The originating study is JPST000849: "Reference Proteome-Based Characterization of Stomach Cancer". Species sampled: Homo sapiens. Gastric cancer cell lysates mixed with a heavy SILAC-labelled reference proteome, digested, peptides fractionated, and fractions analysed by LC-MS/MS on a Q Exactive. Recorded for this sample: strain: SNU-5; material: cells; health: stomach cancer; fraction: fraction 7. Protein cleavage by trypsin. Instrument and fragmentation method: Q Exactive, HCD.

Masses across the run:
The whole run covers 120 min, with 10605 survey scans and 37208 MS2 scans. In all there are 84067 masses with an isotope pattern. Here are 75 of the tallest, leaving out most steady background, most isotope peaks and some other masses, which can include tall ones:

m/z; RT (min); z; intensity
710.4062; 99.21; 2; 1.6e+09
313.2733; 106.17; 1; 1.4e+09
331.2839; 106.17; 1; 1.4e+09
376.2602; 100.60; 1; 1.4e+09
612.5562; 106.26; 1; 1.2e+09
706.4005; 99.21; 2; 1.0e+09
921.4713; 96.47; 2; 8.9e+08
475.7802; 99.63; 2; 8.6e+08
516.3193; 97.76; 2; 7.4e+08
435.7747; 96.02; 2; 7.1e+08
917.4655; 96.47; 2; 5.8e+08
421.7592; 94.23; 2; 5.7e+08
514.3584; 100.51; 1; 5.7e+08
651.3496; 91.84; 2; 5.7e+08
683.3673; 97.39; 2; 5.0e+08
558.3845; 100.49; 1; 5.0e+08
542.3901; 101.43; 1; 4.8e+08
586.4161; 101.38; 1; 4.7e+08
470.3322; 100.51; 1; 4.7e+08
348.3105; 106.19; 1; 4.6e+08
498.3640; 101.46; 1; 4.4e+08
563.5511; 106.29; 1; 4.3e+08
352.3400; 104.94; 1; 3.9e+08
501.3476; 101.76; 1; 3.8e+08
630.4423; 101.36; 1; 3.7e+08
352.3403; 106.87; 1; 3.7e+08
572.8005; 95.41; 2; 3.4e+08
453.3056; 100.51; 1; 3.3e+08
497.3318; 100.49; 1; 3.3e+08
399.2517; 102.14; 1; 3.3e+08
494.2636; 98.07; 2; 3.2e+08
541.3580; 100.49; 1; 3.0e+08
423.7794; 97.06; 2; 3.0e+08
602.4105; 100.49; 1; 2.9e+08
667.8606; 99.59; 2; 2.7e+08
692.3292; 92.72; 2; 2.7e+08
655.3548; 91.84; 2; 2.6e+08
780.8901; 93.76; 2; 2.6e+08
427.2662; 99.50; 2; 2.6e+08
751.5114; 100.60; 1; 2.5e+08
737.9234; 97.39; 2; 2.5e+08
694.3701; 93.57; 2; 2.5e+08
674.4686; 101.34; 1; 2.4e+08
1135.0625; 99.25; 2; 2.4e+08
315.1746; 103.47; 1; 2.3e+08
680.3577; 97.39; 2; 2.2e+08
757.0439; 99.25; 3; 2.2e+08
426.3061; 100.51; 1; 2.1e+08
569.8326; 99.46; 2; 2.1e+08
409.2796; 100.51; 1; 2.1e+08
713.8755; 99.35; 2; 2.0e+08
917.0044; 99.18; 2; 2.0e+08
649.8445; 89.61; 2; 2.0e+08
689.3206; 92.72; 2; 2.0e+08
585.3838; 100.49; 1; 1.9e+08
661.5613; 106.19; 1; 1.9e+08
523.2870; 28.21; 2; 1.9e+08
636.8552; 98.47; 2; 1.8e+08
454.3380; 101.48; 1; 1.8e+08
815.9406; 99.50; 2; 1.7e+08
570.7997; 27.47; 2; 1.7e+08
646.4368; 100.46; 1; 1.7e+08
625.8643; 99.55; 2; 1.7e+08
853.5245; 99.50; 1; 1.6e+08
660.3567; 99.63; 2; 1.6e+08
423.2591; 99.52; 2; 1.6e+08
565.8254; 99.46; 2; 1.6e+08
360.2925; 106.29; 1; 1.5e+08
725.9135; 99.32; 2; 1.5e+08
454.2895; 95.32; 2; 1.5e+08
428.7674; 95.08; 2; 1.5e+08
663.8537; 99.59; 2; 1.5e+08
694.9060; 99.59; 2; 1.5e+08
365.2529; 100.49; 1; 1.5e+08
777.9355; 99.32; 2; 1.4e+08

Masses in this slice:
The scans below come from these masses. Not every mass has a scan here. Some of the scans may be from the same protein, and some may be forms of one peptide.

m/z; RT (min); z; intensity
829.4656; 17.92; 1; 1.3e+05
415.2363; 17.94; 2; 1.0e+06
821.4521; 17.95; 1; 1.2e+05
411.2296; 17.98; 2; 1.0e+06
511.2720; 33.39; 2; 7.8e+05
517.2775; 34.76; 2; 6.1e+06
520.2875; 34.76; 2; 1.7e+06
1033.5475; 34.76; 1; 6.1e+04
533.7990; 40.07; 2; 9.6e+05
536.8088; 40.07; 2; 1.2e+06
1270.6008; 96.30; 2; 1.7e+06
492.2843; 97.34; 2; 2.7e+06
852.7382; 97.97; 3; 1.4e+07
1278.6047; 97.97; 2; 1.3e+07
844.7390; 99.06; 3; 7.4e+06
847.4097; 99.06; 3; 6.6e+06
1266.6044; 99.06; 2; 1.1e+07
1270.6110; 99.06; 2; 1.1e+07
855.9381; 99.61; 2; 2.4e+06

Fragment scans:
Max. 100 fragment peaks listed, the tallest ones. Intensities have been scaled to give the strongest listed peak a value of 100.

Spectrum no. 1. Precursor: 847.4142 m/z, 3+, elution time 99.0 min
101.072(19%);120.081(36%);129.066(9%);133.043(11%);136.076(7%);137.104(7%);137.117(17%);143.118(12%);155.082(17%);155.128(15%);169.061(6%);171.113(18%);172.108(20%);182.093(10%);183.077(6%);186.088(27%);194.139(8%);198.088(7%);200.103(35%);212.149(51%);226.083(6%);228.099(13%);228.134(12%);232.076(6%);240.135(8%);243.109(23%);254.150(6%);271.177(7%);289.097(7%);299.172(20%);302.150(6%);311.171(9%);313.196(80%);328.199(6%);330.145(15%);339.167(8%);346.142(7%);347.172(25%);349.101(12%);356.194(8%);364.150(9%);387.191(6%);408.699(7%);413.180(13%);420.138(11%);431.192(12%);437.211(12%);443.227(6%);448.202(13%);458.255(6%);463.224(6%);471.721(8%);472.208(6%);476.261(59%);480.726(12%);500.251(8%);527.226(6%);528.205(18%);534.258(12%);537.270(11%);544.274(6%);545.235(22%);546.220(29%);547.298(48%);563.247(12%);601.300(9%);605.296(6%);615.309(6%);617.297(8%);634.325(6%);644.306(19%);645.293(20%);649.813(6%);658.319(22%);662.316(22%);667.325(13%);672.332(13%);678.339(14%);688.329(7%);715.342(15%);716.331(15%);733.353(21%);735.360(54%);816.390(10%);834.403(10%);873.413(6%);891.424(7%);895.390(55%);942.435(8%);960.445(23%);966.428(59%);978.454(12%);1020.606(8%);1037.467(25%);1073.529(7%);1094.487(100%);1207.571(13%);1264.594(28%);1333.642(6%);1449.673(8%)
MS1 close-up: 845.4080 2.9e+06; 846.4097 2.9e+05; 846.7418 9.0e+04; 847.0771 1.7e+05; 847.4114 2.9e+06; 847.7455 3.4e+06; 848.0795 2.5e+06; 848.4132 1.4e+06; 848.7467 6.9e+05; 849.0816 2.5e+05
Assignment: QAFTDVATGSLGQGLGAAC[+57.0215]GMAYTGK[+8.0142]
Certainty: strong, 90%
Next best: none
Assigned peaks: {"1094.487": "y11", "313.196": "y3", "966.428": "y9", "476.261": "y4", "895.390": "y8", "735.360": "y7", "212.149": "y2", "547.298": "y5", "120.081": "imm F", "200.103": "b2", "546.220": "b5-17", "1264.594": "y13", "186.088": "internal-GQ", "1037.467": "y10", "347.172": "b3", "243.109": "internal-GQG", "960.445": "b10-18", "662.316": "b6", "545.235": "b5-18", "733.353": "b7", "299.172": "internal-LGQ", "645.293": "b6-17", "172.108": "a2", "101.072": "a1", "644.306": "b6-18", "171.113": "internal-VA", "137.117": "y1-18", "155.128": "y1", "716.331": "b7-17", "715.342": "b7-18", "330.145": "b3-17", "678.339": "y6", "1207.571": "y12", "448.202": "y8^2", "349.101": "internal-C[+57.0215]GM", "978.454": "b10", "431.192": "b4-17", "563.247": "b5", "143.118": "internal-VA-28", "228.134": "internal-GLG", "133.043": "imm C(cam)", "420.138": "internal-AC[+57.0215]GM", "816.390": "b8-18", "182.093": "b2-18", "834.403": "b8", "129.066": "internal-GA", "364.150": "internal-FTD", "1449.673": "y15", "194.139": "y2-18", "356.194": "internal-LGQG", "136.076": "imm Y", "1073.529": "b11-18", "346.142": "internal-FTD-18", "289.097": "internal-AC[+57.0215]G", "891.424": "b9", "1333.642": "b14", "183.077": "b2-17", "232.076": "internal-AC[+57.0215]", "873.413": "b9-18", "458.255": "y4-18", "387.191": "internal-TDVA", "634.325": "a6"}

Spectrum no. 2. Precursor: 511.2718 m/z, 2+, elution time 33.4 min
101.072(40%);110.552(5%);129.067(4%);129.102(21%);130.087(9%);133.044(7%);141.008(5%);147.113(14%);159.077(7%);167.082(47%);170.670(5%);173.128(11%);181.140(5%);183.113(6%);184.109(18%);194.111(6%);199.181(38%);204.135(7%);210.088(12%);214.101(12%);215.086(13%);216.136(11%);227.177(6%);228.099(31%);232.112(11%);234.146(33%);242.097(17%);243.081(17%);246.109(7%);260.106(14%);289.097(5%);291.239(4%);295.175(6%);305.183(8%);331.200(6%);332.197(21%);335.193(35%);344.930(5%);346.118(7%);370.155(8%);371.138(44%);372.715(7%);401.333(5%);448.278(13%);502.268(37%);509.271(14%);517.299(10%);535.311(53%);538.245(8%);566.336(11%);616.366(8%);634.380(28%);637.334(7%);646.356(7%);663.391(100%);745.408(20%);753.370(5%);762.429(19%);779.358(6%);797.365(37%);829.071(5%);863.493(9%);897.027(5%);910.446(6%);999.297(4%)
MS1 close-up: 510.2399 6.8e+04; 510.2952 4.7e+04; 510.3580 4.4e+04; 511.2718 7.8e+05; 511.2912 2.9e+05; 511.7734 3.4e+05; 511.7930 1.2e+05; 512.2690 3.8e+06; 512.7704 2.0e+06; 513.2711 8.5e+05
Assignment: QMQVSLTSK
Certainty: very strong, 99%
Next best: none
Assigned peaks: {"535.311": "y5", "371.138": "b3-17", "101.072": "a1", "502.268": "precursor-18^2", "335.193": "y3", "234.146": "y2", "634.380": "y6", "129.102": "y1-18", "745.408": "y7-17", "242.097": "b2-18", "243.081": "b2-17", "147.113": "y1", "260.106": "b2", "448.278": "y4", "232.112": "a2", "216.136": "y2-18", "517.299": "y5-18", "130.087": "y1-17", "616.366": "y6-18", "370.155": "b3-18", "372.715": "y7-18^2"}

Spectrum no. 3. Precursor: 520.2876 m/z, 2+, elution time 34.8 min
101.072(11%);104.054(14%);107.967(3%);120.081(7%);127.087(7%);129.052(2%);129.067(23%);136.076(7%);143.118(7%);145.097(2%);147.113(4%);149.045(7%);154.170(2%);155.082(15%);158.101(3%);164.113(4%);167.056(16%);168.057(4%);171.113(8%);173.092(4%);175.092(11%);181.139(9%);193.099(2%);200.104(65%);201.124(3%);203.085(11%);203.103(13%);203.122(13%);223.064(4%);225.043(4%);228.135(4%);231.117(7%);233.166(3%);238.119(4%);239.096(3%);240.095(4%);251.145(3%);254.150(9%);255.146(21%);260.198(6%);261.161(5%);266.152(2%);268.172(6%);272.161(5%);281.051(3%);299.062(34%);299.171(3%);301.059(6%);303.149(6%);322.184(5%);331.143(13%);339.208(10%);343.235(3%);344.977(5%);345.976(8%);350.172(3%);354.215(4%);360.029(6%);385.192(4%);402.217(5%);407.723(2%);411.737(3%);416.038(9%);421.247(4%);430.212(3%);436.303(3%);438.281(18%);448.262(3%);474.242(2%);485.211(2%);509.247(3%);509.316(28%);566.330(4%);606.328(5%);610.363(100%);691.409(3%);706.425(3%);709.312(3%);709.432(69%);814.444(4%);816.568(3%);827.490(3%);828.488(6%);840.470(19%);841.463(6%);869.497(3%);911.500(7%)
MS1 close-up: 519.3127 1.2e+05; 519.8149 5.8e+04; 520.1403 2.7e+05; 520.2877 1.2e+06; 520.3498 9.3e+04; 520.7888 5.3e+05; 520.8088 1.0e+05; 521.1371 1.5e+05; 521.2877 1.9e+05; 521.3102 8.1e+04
Assignment: GAAMVTAVASR[+6.0201]
Certainty: very strong, 99%
Next best: none
Assigned peaks: {"610.363": "y6", "709.432": "y7", "200.104": "b3", "509.316": "y5", "129.067": "b2", "840.470": "y8", "438.281": "y4", "155.082": "internal-TA-18", "104.054": "imm M", "331.143": "b4", "203.122": "internal-MV-28", "101.072": "a2", "175.092": "internal-AM-28", "203.085": "internal-AM", "339.208": "y3", "181.139": "y1", "254.150": "internal-VTA-18", "171.113": "internal-AV", "231.117": "internal-MV", "143.118": "internal-AV-28", "911.500": "y9", "268.172": "y2", "303.149": "a4", "322.184": "y3-17", "272.161": "internal-VTA", "402.217": "a5", "421.247": "y4-17", "164.113": "y1-17", "173.092": "internal-TA", "430.212": "b5", "411.737": "y8-18^2", "251.145": "y2-17", "201.124": "internal-VT", "691.409": "y7-18", "145.097": "internal-TA-28"}

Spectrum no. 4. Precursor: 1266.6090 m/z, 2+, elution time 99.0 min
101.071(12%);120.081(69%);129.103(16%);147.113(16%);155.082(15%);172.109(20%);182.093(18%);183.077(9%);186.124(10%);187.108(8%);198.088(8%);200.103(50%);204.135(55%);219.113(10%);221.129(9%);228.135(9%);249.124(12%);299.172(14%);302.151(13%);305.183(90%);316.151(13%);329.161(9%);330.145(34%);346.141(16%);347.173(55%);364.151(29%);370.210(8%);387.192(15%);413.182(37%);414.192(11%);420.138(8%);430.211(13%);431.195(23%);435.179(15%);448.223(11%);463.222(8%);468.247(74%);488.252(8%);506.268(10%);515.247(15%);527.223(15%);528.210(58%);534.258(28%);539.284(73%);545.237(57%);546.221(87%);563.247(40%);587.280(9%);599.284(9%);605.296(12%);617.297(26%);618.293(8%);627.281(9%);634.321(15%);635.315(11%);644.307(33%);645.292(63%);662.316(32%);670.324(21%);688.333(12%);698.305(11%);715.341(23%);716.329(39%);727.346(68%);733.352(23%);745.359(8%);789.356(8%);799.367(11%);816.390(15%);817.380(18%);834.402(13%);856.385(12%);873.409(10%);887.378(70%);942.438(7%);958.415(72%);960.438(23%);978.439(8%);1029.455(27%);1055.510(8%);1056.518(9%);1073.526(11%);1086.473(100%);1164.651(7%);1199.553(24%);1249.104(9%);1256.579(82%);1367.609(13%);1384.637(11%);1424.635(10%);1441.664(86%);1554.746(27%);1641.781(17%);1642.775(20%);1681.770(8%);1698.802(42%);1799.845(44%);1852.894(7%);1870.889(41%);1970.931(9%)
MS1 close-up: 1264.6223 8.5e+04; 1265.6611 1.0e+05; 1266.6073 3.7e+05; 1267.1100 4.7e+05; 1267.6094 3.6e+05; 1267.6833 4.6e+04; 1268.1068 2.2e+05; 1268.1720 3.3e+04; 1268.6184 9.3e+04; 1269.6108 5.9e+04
Relative to scan 1, this peptide measures about 8.02 Da lighter. Shared peaks include scan 1's b2, b3, b5, b6, b7 and b8. Moved by the same mass: that scan's y1 to 147.113, y2 to 204.135, y3 to 305.183, y4 to 468.247, y5 to 539.284.
Assignment: QAFTDVATGSLGQGLGAAC[+57.0215]GMAYTGK
Certainty: strong, 90%
Next best: none
Assigned peaks: {"1086.473": "y11", "305.183": "y3", "546.221": "b5-17", "1441.664": "y15", "1256.579": "y13", "468.247": "y4", "539.284": "y5", "958.415": "y9", "887.378": "y8", "120.081": "imm F", "727.346": "y7", "645.292": "b6-17", "545.237": "b5-18", "204.135": "y2", "347.173": "b3", "200.103": "b2", "1799.845": "y19", "1698.802": "y18", "1870.889": "y20", "563.247": "b5", "716.329": "b7-17", "330.145": "b3-17", "644.307": "b6-18", "662.316": "b6", "364.151": "internal-FTD", "1029.455": "y10", "1554.746": "y16", "1199.553": "y12", "960.438": "b10-18", "733.352": "b7", "431.195": "b4-17", "715.341": "b7-18", "670.324": "y6", "172.109": "a2", "1642.775": "y17 iso1", "182.093": "b2-18", "817.380": "b8-17", "1641.781": "y17", "129.103": "y1-18", "346.141": "internal-FTD-18", "147.113": "y1", "816.390": "b8-18", "634.321": "a6", "299.172": "internal-LGQ", "1367.609": "y14-17", "834.402": "b8", "430.211": "b4-18", "316.151": "internal-TDV", "101.071": "a1", "249.124": "internal-FT", "1384.637": "y14", "448.223": "b4", "1073.526": "b11-18", "873.409": "b9-18", "219.113": "internal-AF", "1424.635": "y15-17", "186.124": "y2-18", "228.135": "internal-GLG", "329.161": "b3-18", "183.077": "b2-17", "221.129": "internal-FT-28", "463.222": "internal-FTDV", "420.138": "internal-AC[+57.0215]GM", "1681.770": "y18-17", "187.108": "y2-17"}

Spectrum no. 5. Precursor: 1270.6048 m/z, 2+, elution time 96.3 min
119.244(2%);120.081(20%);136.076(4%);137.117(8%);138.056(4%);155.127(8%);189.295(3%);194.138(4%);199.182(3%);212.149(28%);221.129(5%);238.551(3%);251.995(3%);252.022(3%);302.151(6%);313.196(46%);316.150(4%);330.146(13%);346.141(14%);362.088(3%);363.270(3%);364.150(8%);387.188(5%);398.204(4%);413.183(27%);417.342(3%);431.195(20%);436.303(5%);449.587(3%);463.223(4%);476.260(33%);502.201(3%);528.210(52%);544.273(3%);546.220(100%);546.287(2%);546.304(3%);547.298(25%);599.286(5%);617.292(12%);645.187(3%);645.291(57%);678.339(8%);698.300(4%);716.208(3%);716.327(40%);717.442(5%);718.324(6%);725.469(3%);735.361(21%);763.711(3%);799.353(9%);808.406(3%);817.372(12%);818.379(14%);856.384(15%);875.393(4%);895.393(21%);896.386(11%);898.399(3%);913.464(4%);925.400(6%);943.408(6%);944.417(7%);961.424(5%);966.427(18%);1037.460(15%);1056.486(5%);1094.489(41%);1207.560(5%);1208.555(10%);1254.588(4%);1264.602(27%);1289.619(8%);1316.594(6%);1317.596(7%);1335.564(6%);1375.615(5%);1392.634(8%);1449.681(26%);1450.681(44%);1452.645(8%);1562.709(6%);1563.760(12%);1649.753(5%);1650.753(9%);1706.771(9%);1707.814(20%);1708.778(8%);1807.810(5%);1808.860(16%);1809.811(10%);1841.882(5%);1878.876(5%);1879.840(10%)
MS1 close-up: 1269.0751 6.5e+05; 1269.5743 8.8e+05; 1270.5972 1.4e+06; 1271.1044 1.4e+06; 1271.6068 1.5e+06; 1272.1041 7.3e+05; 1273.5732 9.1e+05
Same neutral mass as scan 1, at another charge, but 3 min earlier. Shared peaks include scan 1's y7, y8, y9, y10, y11, y12, y13 and y15.
Assignment: QAFTDVATGSLGQGLGAAC[+57.0215]GMAYTGK[+8.0142]
Certainty: very strong, 99%
Next best: none
Assigned peaks: {"546.220": "b5-17", "645.291": "b6-17", "313.196": "y3", "1450.681": "y15 iso1", "1094.489": "y11", "716.327": "b7-17", "476.260": "y4", "212.149": "y2", "1264.602": "y13", "1449.681": "y15", "547.298": "y5", "895.393": "y8", "735.361": "y7", "120.081": "imm F", "431.195": "b4-17", "966.427": "y9", "1037.460": "y10", "346.141": "internal-FTD-18", "330.146": "b3-17", "817.372": "b8-17", "364.150": "internal-FTD", "137.117": "y1-18", "155.127": "y1", "678.339": "y6", "1392.634": "y14", "1317.596": "b14-17 iso1", "1316.594": "b14-17", "718.324": "y7-17", "1207.560": "y12", "1878.876": "y20", "387.188": "internal-TDVA", "961.424": "b10-17", "1375.615": "y14-17", "194.138": "y2-18", "463.223": "internal-FTDV", "136.076": "imm Y", "316.150": "internal-TDV"}

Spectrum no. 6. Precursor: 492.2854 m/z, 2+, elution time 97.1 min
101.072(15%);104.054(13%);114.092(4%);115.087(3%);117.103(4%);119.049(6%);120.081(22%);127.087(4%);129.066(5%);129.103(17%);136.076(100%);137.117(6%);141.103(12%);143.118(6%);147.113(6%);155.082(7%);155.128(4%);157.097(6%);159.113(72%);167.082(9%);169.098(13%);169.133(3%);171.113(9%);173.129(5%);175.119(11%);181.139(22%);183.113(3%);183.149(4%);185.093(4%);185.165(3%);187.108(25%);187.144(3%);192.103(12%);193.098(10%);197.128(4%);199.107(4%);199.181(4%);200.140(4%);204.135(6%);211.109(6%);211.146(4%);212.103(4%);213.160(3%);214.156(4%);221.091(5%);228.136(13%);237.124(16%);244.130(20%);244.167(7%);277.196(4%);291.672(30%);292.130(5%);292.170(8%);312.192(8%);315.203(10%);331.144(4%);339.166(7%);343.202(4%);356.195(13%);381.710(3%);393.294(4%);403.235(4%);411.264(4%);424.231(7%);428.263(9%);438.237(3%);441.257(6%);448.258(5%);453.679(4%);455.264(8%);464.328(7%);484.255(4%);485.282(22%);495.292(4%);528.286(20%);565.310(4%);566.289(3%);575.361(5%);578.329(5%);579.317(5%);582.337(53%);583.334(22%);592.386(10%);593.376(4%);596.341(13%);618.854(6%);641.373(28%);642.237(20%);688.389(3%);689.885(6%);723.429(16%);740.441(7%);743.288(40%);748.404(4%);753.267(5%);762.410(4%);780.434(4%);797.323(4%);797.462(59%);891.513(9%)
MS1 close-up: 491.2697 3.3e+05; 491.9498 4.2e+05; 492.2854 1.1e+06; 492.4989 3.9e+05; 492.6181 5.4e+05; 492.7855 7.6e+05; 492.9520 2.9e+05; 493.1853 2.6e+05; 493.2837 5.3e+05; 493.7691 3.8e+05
Assignment: SVGVISPYR[+6.0201]
Certainty: very strong, 99%
Next best: none
Assigned peaks: {"136.076": "imm Y", "159.113": "a2", "797.462": "y7", "641.373": "y5", "187.108": "b2", "181.139": "y1", "244.130": "b3", "528.286": "y4", "169.098": "b2-18", "315.203": "a4", "424.231": "y3-17", "740.441": "y6", "441.257": "y3", "780.434": "y7-17", "343.202": "b4"}

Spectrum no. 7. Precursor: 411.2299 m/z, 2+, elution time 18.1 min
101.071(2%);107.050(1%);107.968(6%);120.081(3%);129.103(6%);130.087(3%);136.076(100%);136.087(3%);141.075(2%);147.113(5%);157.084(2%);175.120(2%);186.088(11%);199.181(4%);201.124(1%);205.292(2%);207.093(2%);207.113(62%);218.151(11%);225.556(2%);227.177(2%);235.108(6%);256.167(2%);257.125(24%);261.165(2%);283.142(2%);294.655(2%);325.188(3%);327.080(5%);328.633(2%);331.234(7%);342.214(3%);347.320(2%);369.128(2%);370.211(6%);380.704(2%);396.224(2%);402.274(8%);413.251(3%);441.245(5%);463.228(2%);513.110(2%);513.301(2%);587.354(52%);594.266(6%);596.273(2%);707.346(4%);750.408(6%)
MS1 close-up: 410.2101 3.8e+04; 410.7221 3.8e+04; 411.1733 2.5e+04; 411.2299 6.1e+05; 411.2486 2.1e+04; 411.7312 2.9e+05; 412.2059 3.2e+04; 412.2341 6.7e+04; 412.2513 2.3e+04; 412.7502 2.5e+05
Assignment: AYGQALAK
Certainty: very strong, 99%
Next best: none
Assigned peaks: {"136.076": "imm Y", "207.113": "a2", "587.354": "y6", "257.125": "internal-GQA", "218.151": "y2", "186.088": "internal-GQ", "402.274": "y4", "331.234": "y3", "750.408": "y7", "235.108": "b2", "129.103": "y1-18", "370.211": "internal-GQAL", "147.113": "y1", "130.087": "y1-17", "513.301": "y5-17", "101.071": "imm Q", "256.167": "internal-ALA", "201.124": "y2-17"}

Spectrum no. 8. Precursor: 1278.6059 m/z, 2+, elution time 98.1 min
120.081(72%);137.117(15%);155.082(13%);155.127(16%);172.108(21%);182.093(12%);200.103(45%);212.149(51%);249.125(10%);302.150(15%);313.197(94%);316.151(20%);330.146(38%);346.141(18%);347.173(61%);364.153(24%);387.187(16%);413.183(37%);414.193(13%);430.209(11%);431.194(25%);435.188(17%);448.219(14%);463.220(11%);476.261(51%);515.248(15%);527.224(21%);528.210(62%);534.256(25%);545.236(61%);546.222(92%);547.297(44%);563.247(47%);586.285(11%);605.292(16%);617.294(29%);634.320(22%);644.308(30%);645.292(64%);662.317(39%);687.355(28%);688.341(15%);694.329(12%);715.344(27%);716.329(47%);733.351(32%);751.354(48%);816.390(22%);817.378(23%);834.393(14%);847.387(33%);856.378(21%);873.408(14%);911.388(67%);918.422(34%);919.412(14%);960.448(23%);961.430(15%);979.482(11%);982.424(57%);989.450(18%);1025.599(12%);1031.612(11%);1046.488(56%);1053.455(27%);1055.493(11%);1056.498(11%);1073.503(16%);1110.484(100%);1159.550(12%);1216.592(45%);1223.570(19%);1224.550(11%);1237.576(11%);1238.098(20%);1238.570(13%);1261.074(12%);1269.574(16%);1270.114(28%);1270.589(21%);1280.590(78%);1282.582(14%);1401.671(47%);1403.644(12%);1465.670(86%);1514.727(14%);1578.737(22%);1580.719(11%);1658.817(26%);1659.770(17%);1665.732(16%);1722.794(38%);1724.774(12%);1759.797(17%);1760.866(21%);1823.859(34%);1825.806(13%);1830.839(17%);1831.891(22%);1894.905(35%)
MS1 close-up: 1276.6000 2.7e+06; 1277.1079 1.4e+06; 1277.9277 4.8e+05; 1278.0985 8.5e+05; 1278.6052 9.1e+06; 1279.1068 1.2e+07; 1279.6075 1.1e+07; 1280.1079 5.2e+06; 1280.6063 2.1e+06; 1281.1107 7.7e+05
Compared with scan 1, this peptide measures about 15.98 Da heavier. The peaks in common include that scan's b6, b7, b8, y1, y2, y3, y4 and y5. Shifted by that mass: that scan's y6 to 694.329, y7 to 751.354, y8 to 911.388, y9 to 982.424, y10 to 1053.455.
Assignment: QAFTDVATGSLGQGLGAAC[+57.0215]GM[+15.9949]AYTGK[+8.0142]
Certainty: very strong, 99%
Next best: none
Assigned peaks: {"1110.484": "y11", "313.197": "y3", "546.222": "b5-17", "1465.670": "y15", "1280.590": "y13", "120.081": "imm F", "911.388": "y8", "645.292": "b6-17", "545.236": "b5-18", "347.173": "b3", "982.424": "y9", "1046.488": "y22-17^2", "476.261": "y4", "212.149": "y2", "751.354": "y7", "1401.671": "y15-64", "563.247": "b5", "716.329": "b7-17", "200.103": "b2", "1216.592": "y13-64", "547.297": "y5", "662.317": "b6", "330.146": "b3-17", "1722.794": "y18", "1894.905": "y20", "918.422": "y9-64", "1823.859": "y19", "847.387": "y8-64", "733.351": "b7", "644.308": "b6-18", "687.355": "y7-64", "1053.455": "y10", "715.344": "b7-18", "1658.817": "y18-64", "431.194": "b4-17", "364.153": "internal-FTD", "960.448": "b10-18", "817.378": "b8-17", "1578.737": "y16", "816.390": "b8-18", "634.320": "a6", "172.108": "a2", "316.151": "internal-TDV", "1223.570": "y12", "346.141": "internal-FTD-18", "435.188": "internal-AFTD", "387.187": "internal-TDVA", "155.127": "y1", "137.117": "y1-18", "961.430": "b10-17", "448.219": "b4", "834.393": "b8", "873.408": "b9-18", "694.329": "y6", "182.093": "b2-18", "463.220": "internal-FTDV", "430.209": "b4-18", "249.125": "internal-FT"}

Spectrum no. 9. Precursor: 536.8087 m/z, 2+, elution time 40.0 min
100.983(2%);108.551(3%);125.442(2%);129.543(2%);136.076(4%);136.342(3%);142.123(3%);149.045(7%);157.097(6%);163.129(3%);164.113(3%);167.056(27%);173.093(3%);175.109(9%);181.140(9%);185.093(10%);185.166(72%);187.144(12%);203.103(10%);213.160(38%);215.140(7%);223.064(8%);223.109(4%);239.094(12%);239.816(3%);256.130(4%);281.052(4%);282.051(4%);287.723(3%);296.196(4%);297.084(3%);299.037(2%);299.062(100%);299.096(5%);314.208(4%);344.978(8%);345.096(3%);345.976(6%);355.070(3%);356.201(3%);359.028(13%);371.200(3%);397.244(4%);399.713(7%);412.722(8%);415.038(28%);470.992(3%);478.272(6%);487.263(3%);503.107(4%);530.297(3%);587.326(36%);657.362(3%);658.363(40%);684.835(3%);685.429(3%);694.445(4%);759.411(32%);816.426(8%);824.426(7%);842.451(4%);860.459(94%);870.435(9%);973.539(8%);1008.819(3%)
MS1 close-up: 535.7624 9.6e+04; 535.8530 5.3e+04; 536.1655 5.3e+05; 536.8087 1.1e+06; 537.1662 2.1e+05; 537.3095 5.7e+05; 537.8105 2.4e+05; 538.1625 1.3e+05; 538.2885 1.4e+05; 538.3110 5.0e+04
Assignment: VLTTAGSYVR[+6.0201]
Certainty: very strong, 99%
Next best: none
Assigned peaks: {"860.459": "y8", "185.166": "a2", "658.363": "y6", "213.160": "b2", "587.326": "y5", "759.411": "y7", "187.144": "internal-LT-28", "185.093": "internal-TT-18", "203.103": "internal-TT", "181.140": "y1", "175.109": "internal-TT-28", "973.539": "y9", "215.140": "internal-LT", "478.272": "y9-18^2", "842.451": "y8-18", "296.196": "b3-18", "397.244": "b4-18", "136.076": "imm Y", "314.208": "b3", "371.200": "y7-18^2", "164.113": "y1-17", "173.093": "internal-TA", "163.129": "y1-18"}

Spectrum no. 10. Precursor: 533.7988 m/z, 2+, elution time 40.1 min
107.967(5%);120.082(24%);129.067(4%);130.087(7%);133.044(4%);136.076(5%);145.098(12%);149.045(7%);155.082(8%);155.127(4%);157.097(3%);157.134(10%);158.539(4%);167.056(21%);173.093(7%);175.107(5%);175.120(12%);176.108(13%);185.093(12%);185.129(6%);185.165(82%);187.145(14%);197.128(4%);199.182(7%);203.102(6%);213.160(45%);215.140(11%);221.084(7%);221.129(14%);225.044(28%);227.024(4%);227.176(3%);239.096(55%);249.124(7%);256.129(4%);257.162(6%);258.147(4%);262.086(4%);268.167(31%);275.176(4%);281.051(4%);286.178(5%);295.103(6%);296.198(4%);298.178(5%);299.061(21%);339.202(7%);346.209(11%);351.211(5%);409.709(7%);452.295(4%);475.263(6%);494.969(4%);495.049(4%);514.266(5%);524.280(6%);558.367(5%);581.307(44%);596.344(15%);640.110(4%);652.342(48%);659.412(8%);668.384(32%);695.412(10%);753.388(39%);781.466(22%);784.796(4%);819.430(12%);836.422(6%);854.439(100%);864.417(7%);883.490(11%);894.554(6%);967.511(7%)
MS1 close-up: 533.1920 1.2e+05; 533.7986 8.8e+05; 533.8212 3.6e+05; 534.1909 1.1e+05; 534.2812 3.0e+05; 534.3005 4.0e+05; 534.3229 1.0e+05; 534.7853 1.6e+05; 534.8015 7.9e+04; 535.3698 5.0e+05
Against scan 9, this peptide measures about 6.02 Da lighter. Recurring here: scan 9's b2. Shifted by that mass: scan 9's y1 to 175.120, y5 to 581.307, y6 to 652.342, y7 to 753.388, y8 to 854.439.
Assignment: VLTTAGSYVR
Certainty: very strong, 99%
Next best: none
Assigned peaks: {"854.439": "y8", "185.165": "a2", "652.342": "y6", "213.160": "b2", "581.307": "y5", "753.388": "y7", "187.145": "internal-LT-28", "185.093": "internal-TT-18", "175.120": "y1", "145.098": "internal-TA-28", "215.140": "internal-LT", "155.082": "internal-TA-18", "967.511": "y9", "173.093": "internal-TA", "203.102": "internal-TT", "836.422": "y8-18", "257.162": "y2-17", "524.280": "y4", "475.263": "y9-18^2", "136.076": "imm Y", "175.107": "internal-TT-28", "197.128": "internal-LT-18", "296.198": "b3-18", "129.067": "internal-AG"}

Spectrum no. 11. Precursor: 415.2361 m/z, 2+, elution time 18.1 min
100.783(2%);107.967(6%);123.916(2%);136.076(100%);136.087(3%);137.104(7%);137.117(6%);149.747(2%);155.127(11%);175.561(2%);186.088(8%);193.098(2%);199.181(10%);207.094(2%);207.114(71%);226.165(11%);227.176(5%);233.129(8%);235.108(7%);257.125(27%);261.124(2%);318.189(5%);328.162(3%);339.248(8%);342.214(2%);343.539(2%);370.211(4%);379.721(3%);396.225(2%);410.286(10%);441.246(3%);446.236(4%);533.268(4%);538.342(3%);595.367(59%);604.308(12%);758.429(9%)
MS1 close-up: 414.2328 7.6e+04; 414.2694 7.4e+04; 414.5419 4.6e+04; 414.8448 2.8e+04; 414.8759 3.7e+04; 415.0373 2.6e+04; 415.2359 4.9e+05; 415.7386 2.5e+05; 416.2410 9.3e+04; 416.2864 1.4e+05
Relative to scan 7, the neutral mass is about 8.01 Da heavier. Recurring here: scan 7's b2. Moved by the same mass: that scan's y1 to 155.127, y2 to 226.165, y3 to 339.248, y4 to 410.286, y6 to 595.367.
Assignment: AYGQALAK[+8.0142]
Certainty: very strong, 99%
Next best: none
Assigned peaks: {"136.076": "imm Y", "207.114": "a2", "595.367": "y6", "257.125": "internal-GQA", "604.308": "b6", "226.165": "y2", "155.127": "y1", "410.286": "y4", "758.429": "y7", "186.088": "internal-GQ", "339.248": "y3", "235.108": "b2", "137.117": "y1-18", "370.211": "internal-GQAL", "538.342": "y5", "379.721": "y7^2"}

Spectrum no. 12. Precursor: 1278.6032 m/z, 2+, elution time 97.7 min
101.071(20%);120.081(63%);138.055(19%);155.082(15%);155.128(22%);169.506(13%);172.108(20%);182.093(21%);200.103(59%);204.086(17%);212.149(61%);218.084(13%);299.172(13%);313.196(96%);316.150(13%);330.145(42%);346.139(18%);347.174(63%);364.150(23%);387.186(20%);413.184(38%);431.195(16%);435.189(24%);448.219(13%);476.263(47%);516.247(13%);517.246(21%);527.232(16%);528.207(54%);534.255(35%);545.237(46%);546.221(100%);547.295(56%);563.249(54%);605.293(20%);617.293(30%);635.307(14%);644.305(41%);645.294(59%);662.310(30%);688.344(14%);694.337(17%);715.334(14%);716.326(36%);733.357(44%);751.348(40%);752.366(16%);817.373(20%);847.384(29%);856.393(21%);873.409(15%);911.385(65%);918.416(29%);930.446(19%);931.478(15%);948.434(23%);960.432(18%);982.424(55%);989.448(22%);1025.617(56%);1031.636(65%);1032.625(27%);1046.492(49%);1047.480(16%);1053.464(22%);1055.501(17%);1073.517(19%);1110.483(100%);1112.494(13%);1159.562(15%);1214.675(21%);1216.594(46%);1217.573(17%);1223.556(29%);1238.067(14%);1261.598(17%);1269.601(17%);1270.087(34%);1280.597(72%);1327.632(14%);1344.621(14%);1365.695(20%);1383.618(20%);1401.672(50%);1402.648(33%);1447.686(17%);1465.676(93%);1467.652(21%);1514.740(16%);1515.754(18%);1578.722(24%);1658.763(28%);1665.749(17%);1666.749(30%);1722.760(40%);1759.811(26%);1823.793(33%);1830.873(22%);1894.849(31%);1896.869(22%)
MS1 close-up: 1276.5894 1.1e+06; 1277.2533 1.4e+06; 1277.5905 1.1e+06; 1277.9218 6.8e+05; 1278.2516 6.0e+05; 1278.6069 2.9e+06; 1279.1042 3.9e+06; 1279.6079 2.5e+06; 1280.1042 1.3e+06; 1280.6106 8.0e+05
The same precursor as scan 8 and at about the same time. Shared peaks include scan 8's y8, y9, y10, y11, y12, y13, y15 and y16.
Assignment: QAFTDVATGSLGQGLGAAC[+57.0215]GM[+15.9949]AYTGK[+8.0142]
Certainty: very strong, 99%
Next best: none
Assigned peaks: {"1110.483": "y11", "546.221": "b5-17", "313.196": "y3", "1465.676": "y15", "1280.597": "y13", "911.385": "y8", "347.174": "b3", "120.081": "imm F", "212.149": "y2", "645.294": "b6-17", "200.103": "b2", "547.295": "y5", "982.424": "y9", "563.249": "b5", "1401.672": "y15-64", "1046.492": "y22-17^2", "476.263": "y4", "1216.594": "y13-64", "545.237": "b5-18", "733.357": "b7", "330.145": "b3-17", "644.305": "b6-18", "751.348": "y7", "716.326": "b7-17", "1270.087": "precursor-17^2", "662.310": "b6", "1666.749": "y17 iso1", "847.384": "y8-64", "1223.556": "y12", "435.189": "internal-AFTD", "1578.722": "y16", "364.150": "internal-FTD", "1053.464": "y10", "155.128": "y1", "182.093": "b2-18", "387.186": "internal-TDVA", "101.071": "a1", "817.373": "b8-17", "172.108": "a2", "1073.517": "b11-18", "960.432": "b10-18", "346.139": "internal-FTD-18", "1269.601": "precursor-18^2", "1665.749": "y17", "694.337": "y6", "431.195": "b4-17", "1159.562": "y12-64", "873.409": "b9-18", "715.334": "b7-18", "448.219": "b4", "299.172": "internal-LGQ", "316.150": "internal-TDV"}

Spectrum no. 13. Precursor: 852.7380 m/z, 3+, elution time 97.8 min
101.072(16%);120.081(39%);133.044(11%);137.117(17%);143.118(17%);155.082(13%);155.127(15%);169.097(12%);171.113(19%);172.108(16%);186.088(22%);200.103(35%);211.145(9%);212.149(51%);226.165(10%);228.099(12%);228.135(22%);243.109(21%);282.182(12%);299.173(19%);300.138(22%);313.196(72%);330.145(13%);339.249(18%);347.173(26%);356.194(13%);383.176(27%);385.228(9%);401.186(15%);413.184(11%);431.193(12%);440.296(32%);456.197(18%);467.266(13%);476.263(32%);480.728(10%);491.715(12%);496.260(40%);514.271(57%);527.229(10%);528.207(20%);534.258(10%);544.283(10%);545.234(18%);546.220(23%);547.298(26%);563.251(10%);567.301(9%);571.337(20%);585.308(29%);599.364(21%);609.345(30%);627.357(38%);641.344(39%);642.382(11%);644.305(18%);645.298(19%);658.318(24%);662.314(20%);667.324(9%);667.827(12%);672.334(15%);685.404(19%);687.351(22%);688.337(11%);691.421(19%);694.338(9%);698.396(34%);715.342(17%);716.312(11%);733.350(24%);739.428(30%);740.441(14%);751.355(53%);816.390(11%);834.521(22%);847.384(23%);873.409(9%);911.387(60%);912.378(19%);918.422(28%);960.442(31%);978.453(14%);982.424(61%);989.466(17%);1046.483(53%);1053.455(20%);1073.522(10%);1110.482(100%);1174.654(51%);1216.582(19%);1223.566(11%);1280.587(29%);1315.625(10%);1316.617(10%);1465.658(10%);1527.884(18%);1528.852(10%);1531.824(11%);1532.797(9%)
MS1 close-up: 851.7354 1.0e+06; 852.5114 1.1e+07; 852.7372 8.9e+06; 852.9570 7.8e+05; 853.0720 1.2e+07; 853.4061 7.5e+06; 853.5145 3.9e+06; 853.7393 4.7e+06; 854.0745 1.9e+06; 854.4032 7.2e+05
Same neutral mass as scan 12, in a different charge state and at about the same time. Shared peaks include scan 12's y7, y8, y9, y10, y11, y12, y13 and y15.
Assignment: QAFTDVATGSLGQGLGAAC[+57.0215]GM[+15.9949]AYTGK[+8.0142]
Certainty: very strong, 99%
Next best: none
Assigned peaks: {"1110.482": "y11", "313.196": "y3", "982.424": "y9", "911.387": "y8", "1046.483": "y22-17^2", "751.355": "y7", "212.149": "y2", "120.081": "imm F", "200.103": "b2", "476.263": "y4", "960.442": "b10-18", "1280.587": "y13", "918.422": "y9-64", "547.298": "y5", "347.173": "b3", "733.350": "b7", "847.384": "y8-64", "546.220": "b5-17", "228.135": "internal-GLG", "186.088": "internal-GQ", "243.109": "internal-GQG", "1053.455": "y10", "662.314": "b6", "299.173": "internal-LGQ", "1216.582": "y13-64", "171.113": "internal-VA", "545.234": "b5-18", "456.197": "y8^2", "644.305": "b6-18", "989.466": "y10-64", "715.342": "b7-18", "137.117": "y1-18", "143.118": "internal-VA-28", "101.072": "a1", "172.108": "a2", "155.127": "y1", "978.453": "b10", "330.145": "b3-17", "356.194": "internal-LGQG", "491.715": "y9^2", "431.193": "b4-17", "133.044": "imm C(cam)", "816.390": "b8-18", "1223.566": "y12", "527.229": "y10^2", "1465.658": "y15", "1316.617": "b14-17", "1073.522": "b11-18", "563.251": "b5", "1315.625": "b14-18", "873.409": "b9-18", "694.338": "y6"}

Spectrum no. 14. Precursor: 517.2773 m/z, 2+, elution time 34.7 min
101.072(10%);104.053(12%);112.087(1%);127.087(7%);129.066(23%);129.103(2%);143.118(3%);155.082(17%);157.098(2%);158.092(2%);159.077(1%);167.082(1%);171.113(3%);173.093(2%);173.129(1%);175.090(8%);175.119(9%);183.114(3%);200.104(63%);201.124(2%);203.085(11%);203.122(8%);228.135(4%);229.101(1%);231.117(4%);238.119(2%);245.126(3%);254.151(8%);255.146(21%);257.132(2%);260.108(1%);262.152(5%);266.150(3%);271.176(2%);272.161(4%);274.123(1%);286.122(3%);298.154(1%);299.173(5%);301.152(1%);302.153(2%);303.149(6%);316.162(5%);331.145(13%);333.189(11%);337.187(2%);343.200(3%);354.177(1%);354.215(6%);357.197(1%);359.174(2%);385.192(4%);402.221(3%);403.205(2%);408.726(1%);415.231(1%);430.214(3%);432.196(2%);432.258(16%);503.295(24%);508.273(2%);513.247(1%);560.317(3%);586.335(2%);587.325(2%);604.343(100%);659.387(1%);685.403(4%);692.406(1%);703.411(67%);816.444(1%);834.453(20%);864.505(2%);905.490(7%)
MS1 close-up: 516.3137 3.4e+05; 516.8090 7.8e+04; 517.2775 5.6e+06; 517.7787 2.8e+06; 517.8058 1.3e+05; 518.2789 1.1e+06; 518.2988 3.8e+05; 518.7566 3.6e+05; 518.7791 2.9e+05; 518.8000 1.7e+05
Compared with scan 3, the neutral mass is about 6.02 Da lighter. Shared peaks include that scan's b2, b3, b4 and b5. Shifted by that mass: scan 3's y1 to 175.119, y2 to 262.152, y3 to 333.189, y4 to 432.258, y5 to 503.295.
Assignment: GAAMVTAVASR
Certainty: very strong, 99%
Next best: none
Assigned peaks: {"604.343": "y6", "703.411": "y7", "200.104": "b3", "503.295": "y5", "129.066": "b2", "834.453": "y8", "155.082": "internal-TA-18", "432.258": "y4", "331.145": "b4", "104.053": "imm M", "203.085": "internal-AM", "333.189": "y3", "101.072": "a2", "175.119": "y1", "203.122": "internal-MV-28", "175.090": "internal-AM-28", "254.151": "internal-VTA-18", "905.490": "y9", "303.149": "a4", "316.162": "y3-17", "262.152": "y2", "685.403": "y7-18", "231.117": "internal-MV", "272.161": "internal-VTA", "343.200": "y7-18^2", "402.221": "a5", "245.126": "y2-17", "183.114": "internal-VT-18", "143.118": "internal-AV-28", "430.214": "b5", "171.113": "internal-AV", "201.124": "internal-VT", "586.335": "y6-18", "158.092": "y1-17", "403.205": "internal-AMVT", "173.093": "internal-TA", "302.153": "internal-AMV", "508.273": "precursor-18^2", "816.444": "y8-18", "173.129": "internal-VT-28", "415.231": "y4-17", "408.726": "y8-18^2", "274.123": "internal-AAM", "513.247": "b6-18", "159.077": "internal-AS", "112.087": "imm R-17"}

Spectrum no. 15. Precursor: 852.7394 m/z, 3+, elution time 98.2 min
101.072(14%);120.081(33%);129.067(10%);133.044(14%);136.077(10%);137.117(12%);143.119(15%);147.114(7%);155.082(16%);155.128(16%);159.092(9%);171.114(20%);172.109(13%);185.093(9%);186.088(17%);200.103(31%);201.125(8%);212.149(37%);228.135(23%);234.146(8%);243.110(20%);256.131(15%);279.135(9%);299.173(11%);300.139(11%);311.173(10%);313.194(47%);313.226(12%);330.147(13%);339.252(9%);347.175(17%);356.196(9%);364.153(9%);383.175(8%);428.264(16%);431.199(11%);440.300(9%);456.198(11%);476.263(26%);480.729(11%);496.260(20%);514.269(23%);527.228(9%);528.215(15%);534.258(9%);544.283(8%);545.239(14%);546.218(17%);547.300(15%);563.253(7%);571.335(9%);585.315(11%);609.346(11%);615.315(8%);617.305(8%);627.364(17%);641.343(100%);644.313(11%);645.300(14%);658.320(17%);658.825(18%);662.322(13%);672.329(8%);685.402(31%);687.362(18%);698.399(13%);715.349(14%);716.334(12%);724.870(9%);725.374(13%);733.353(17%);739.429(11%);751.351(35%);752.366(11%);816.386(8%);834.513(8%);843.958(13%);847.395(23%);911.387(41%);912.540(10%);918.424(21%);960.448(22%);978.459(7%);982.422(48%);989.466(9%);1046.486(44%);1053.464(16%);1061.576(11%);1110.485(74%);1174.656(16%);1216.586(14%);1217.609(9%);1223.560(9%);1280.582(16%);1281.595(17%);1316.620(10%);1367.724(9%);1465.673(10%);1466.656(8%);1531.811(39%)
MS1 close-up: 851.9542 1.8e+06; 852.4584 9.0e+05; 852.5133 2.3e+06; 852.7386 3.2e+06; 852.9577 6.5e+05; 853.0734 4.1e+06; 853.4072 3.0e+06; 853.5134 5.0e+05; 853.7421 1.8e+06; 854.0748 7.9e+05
Same neutral mass as scan 8, at another charge and at about the same time. Shared peaks include scan 8's y7, y8, y9, y10, y11, y12, y13 and y15.
Assignment: QAFTDVATGSLGQGLGAAC[+57.0215]GM[+15.9949]AYTGK[+8.0142]
Certainty: very strong, 99%
Next best: none
Assigned peaks: {"1110.485": "y11", "982.422": "y9", "313.194": "y3", "1046.486": "y22-17^2", "911.387": "y8", "212.149": "y2", "751.351": "y7", "120.081": "imm F", "200.103": "b2", "476.263": "y4", "228.135": "internal-GLG", "847.395": "y8-64", "960.448": "b10-18", "918.424": "y9-64", "243.110": "internal-GQG", "171.114": "internal-VA", "687.362": "y7-64", "546.218": "b5-17", "733.353": "b7", "186.088": "internal-GQ", "347.175": "b3", "1281.595": "y13 iso1", "155.128": "y1", "1280.582": "y13", "1053.464": "y10", "547.300": "y5", "143.119": "internal-VA-28", "101.072": "a1", "133.044": "imm C(cam)", "715.349": "b7-18", "1216.586": "y13-64", "645.300": "b6-17", "545.239": "b5-18", "172.109": "a2", "330.147": "b3-17", "662.322": "b6", "716.334": "b7-17", "137.117": "y1-18", "299.173": "internal-LGQ", "644.313": "b6-18", "431.199": "b4-17", "456.198": "y8^2", "136.077": "imm Y", "1465.673": "y15", "129.067": "internal-GA", "1316.620": "b14-17", "364.153": "internal-FTD", "356.196": "internal-LGQG", "527.228": "y10^2", "1223.560": "y12", "989.466": "y10-64", "201.125": "internal-SL", "816.386": "b8-18", "978.459": "b10", "563.253": "b5"}

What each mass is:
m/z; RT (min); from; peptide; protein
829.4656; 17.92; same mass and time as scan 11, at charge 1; AYGQALAK[+8.0142]; TKT
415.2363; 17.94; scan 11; AYGQALAK[+8.0142]; TKT
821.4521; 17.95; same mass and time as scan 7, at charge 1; AYGQALAK; TKT
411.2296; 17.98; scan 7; AYGQALAK; TKT
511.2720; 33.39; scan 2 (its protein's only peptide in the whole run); QMQVSLTSK; F2RL1 (rests on one peptide)
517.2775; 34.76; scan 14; GAAMVTAVASR; HKDC1
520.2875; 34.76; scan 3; GAAMVTAVASR[+6.0201]; HKDC1
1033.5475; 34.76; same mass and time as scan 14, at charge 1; GAAMVTAVASR; HKDC1
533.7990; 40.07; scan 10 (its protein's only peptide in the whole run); VLTTAGSYVR; AP1G1 (rests on one peptide)
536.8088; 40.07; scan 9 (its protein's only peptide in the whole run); VLTTAGSYVR[+6.0201]; AP1G1 (rests on one peptide)
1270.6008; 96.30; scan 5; QAFTDVATGSLGQGLGAAC[+57.0215]GMAYTGK[+8.0142]; TKT
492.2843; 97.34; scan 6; SVGVISPYR[+6.0201]; MOV10
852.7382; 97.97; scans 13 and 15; QAFTDVATGSLGQGLGAAC[+57.0215]GM[+15.9949]AYTGK[+8.0142]; TKT
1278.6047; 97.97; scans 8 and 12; QAFTDVATGSLGQGLGAAC[+57.0215]GM[+15.9949]AYTGK[+8.0142]; TKT
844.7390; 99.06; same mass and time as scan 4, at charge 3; QAFTDVATGSLGQGLGAAC[+57.0215]GMAYTGK; TKT
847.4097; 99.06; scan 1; QAFTDVATGSLGQGLGAAC[+57.0215]GMAYTGK[+8.0142]; TKT
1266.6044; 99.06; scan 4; QAFTDVATGSLGQGLGAAC[+57.0215]GMAYTGK; TKT
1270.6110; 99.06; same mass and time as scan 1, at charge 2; QAFTDVATGSLGQGLGAAC[+57.0215]GMAYTGK[+8.0142]; TKT
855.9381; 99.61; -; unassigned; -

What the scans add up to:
- Scans 1, 4, 5, 7, 8, 11, 12, 13 and 15: 2 peptides of Transketolase (TKT, P29401). These scans cover residues 115-140 and 320-327 of its 623 residues.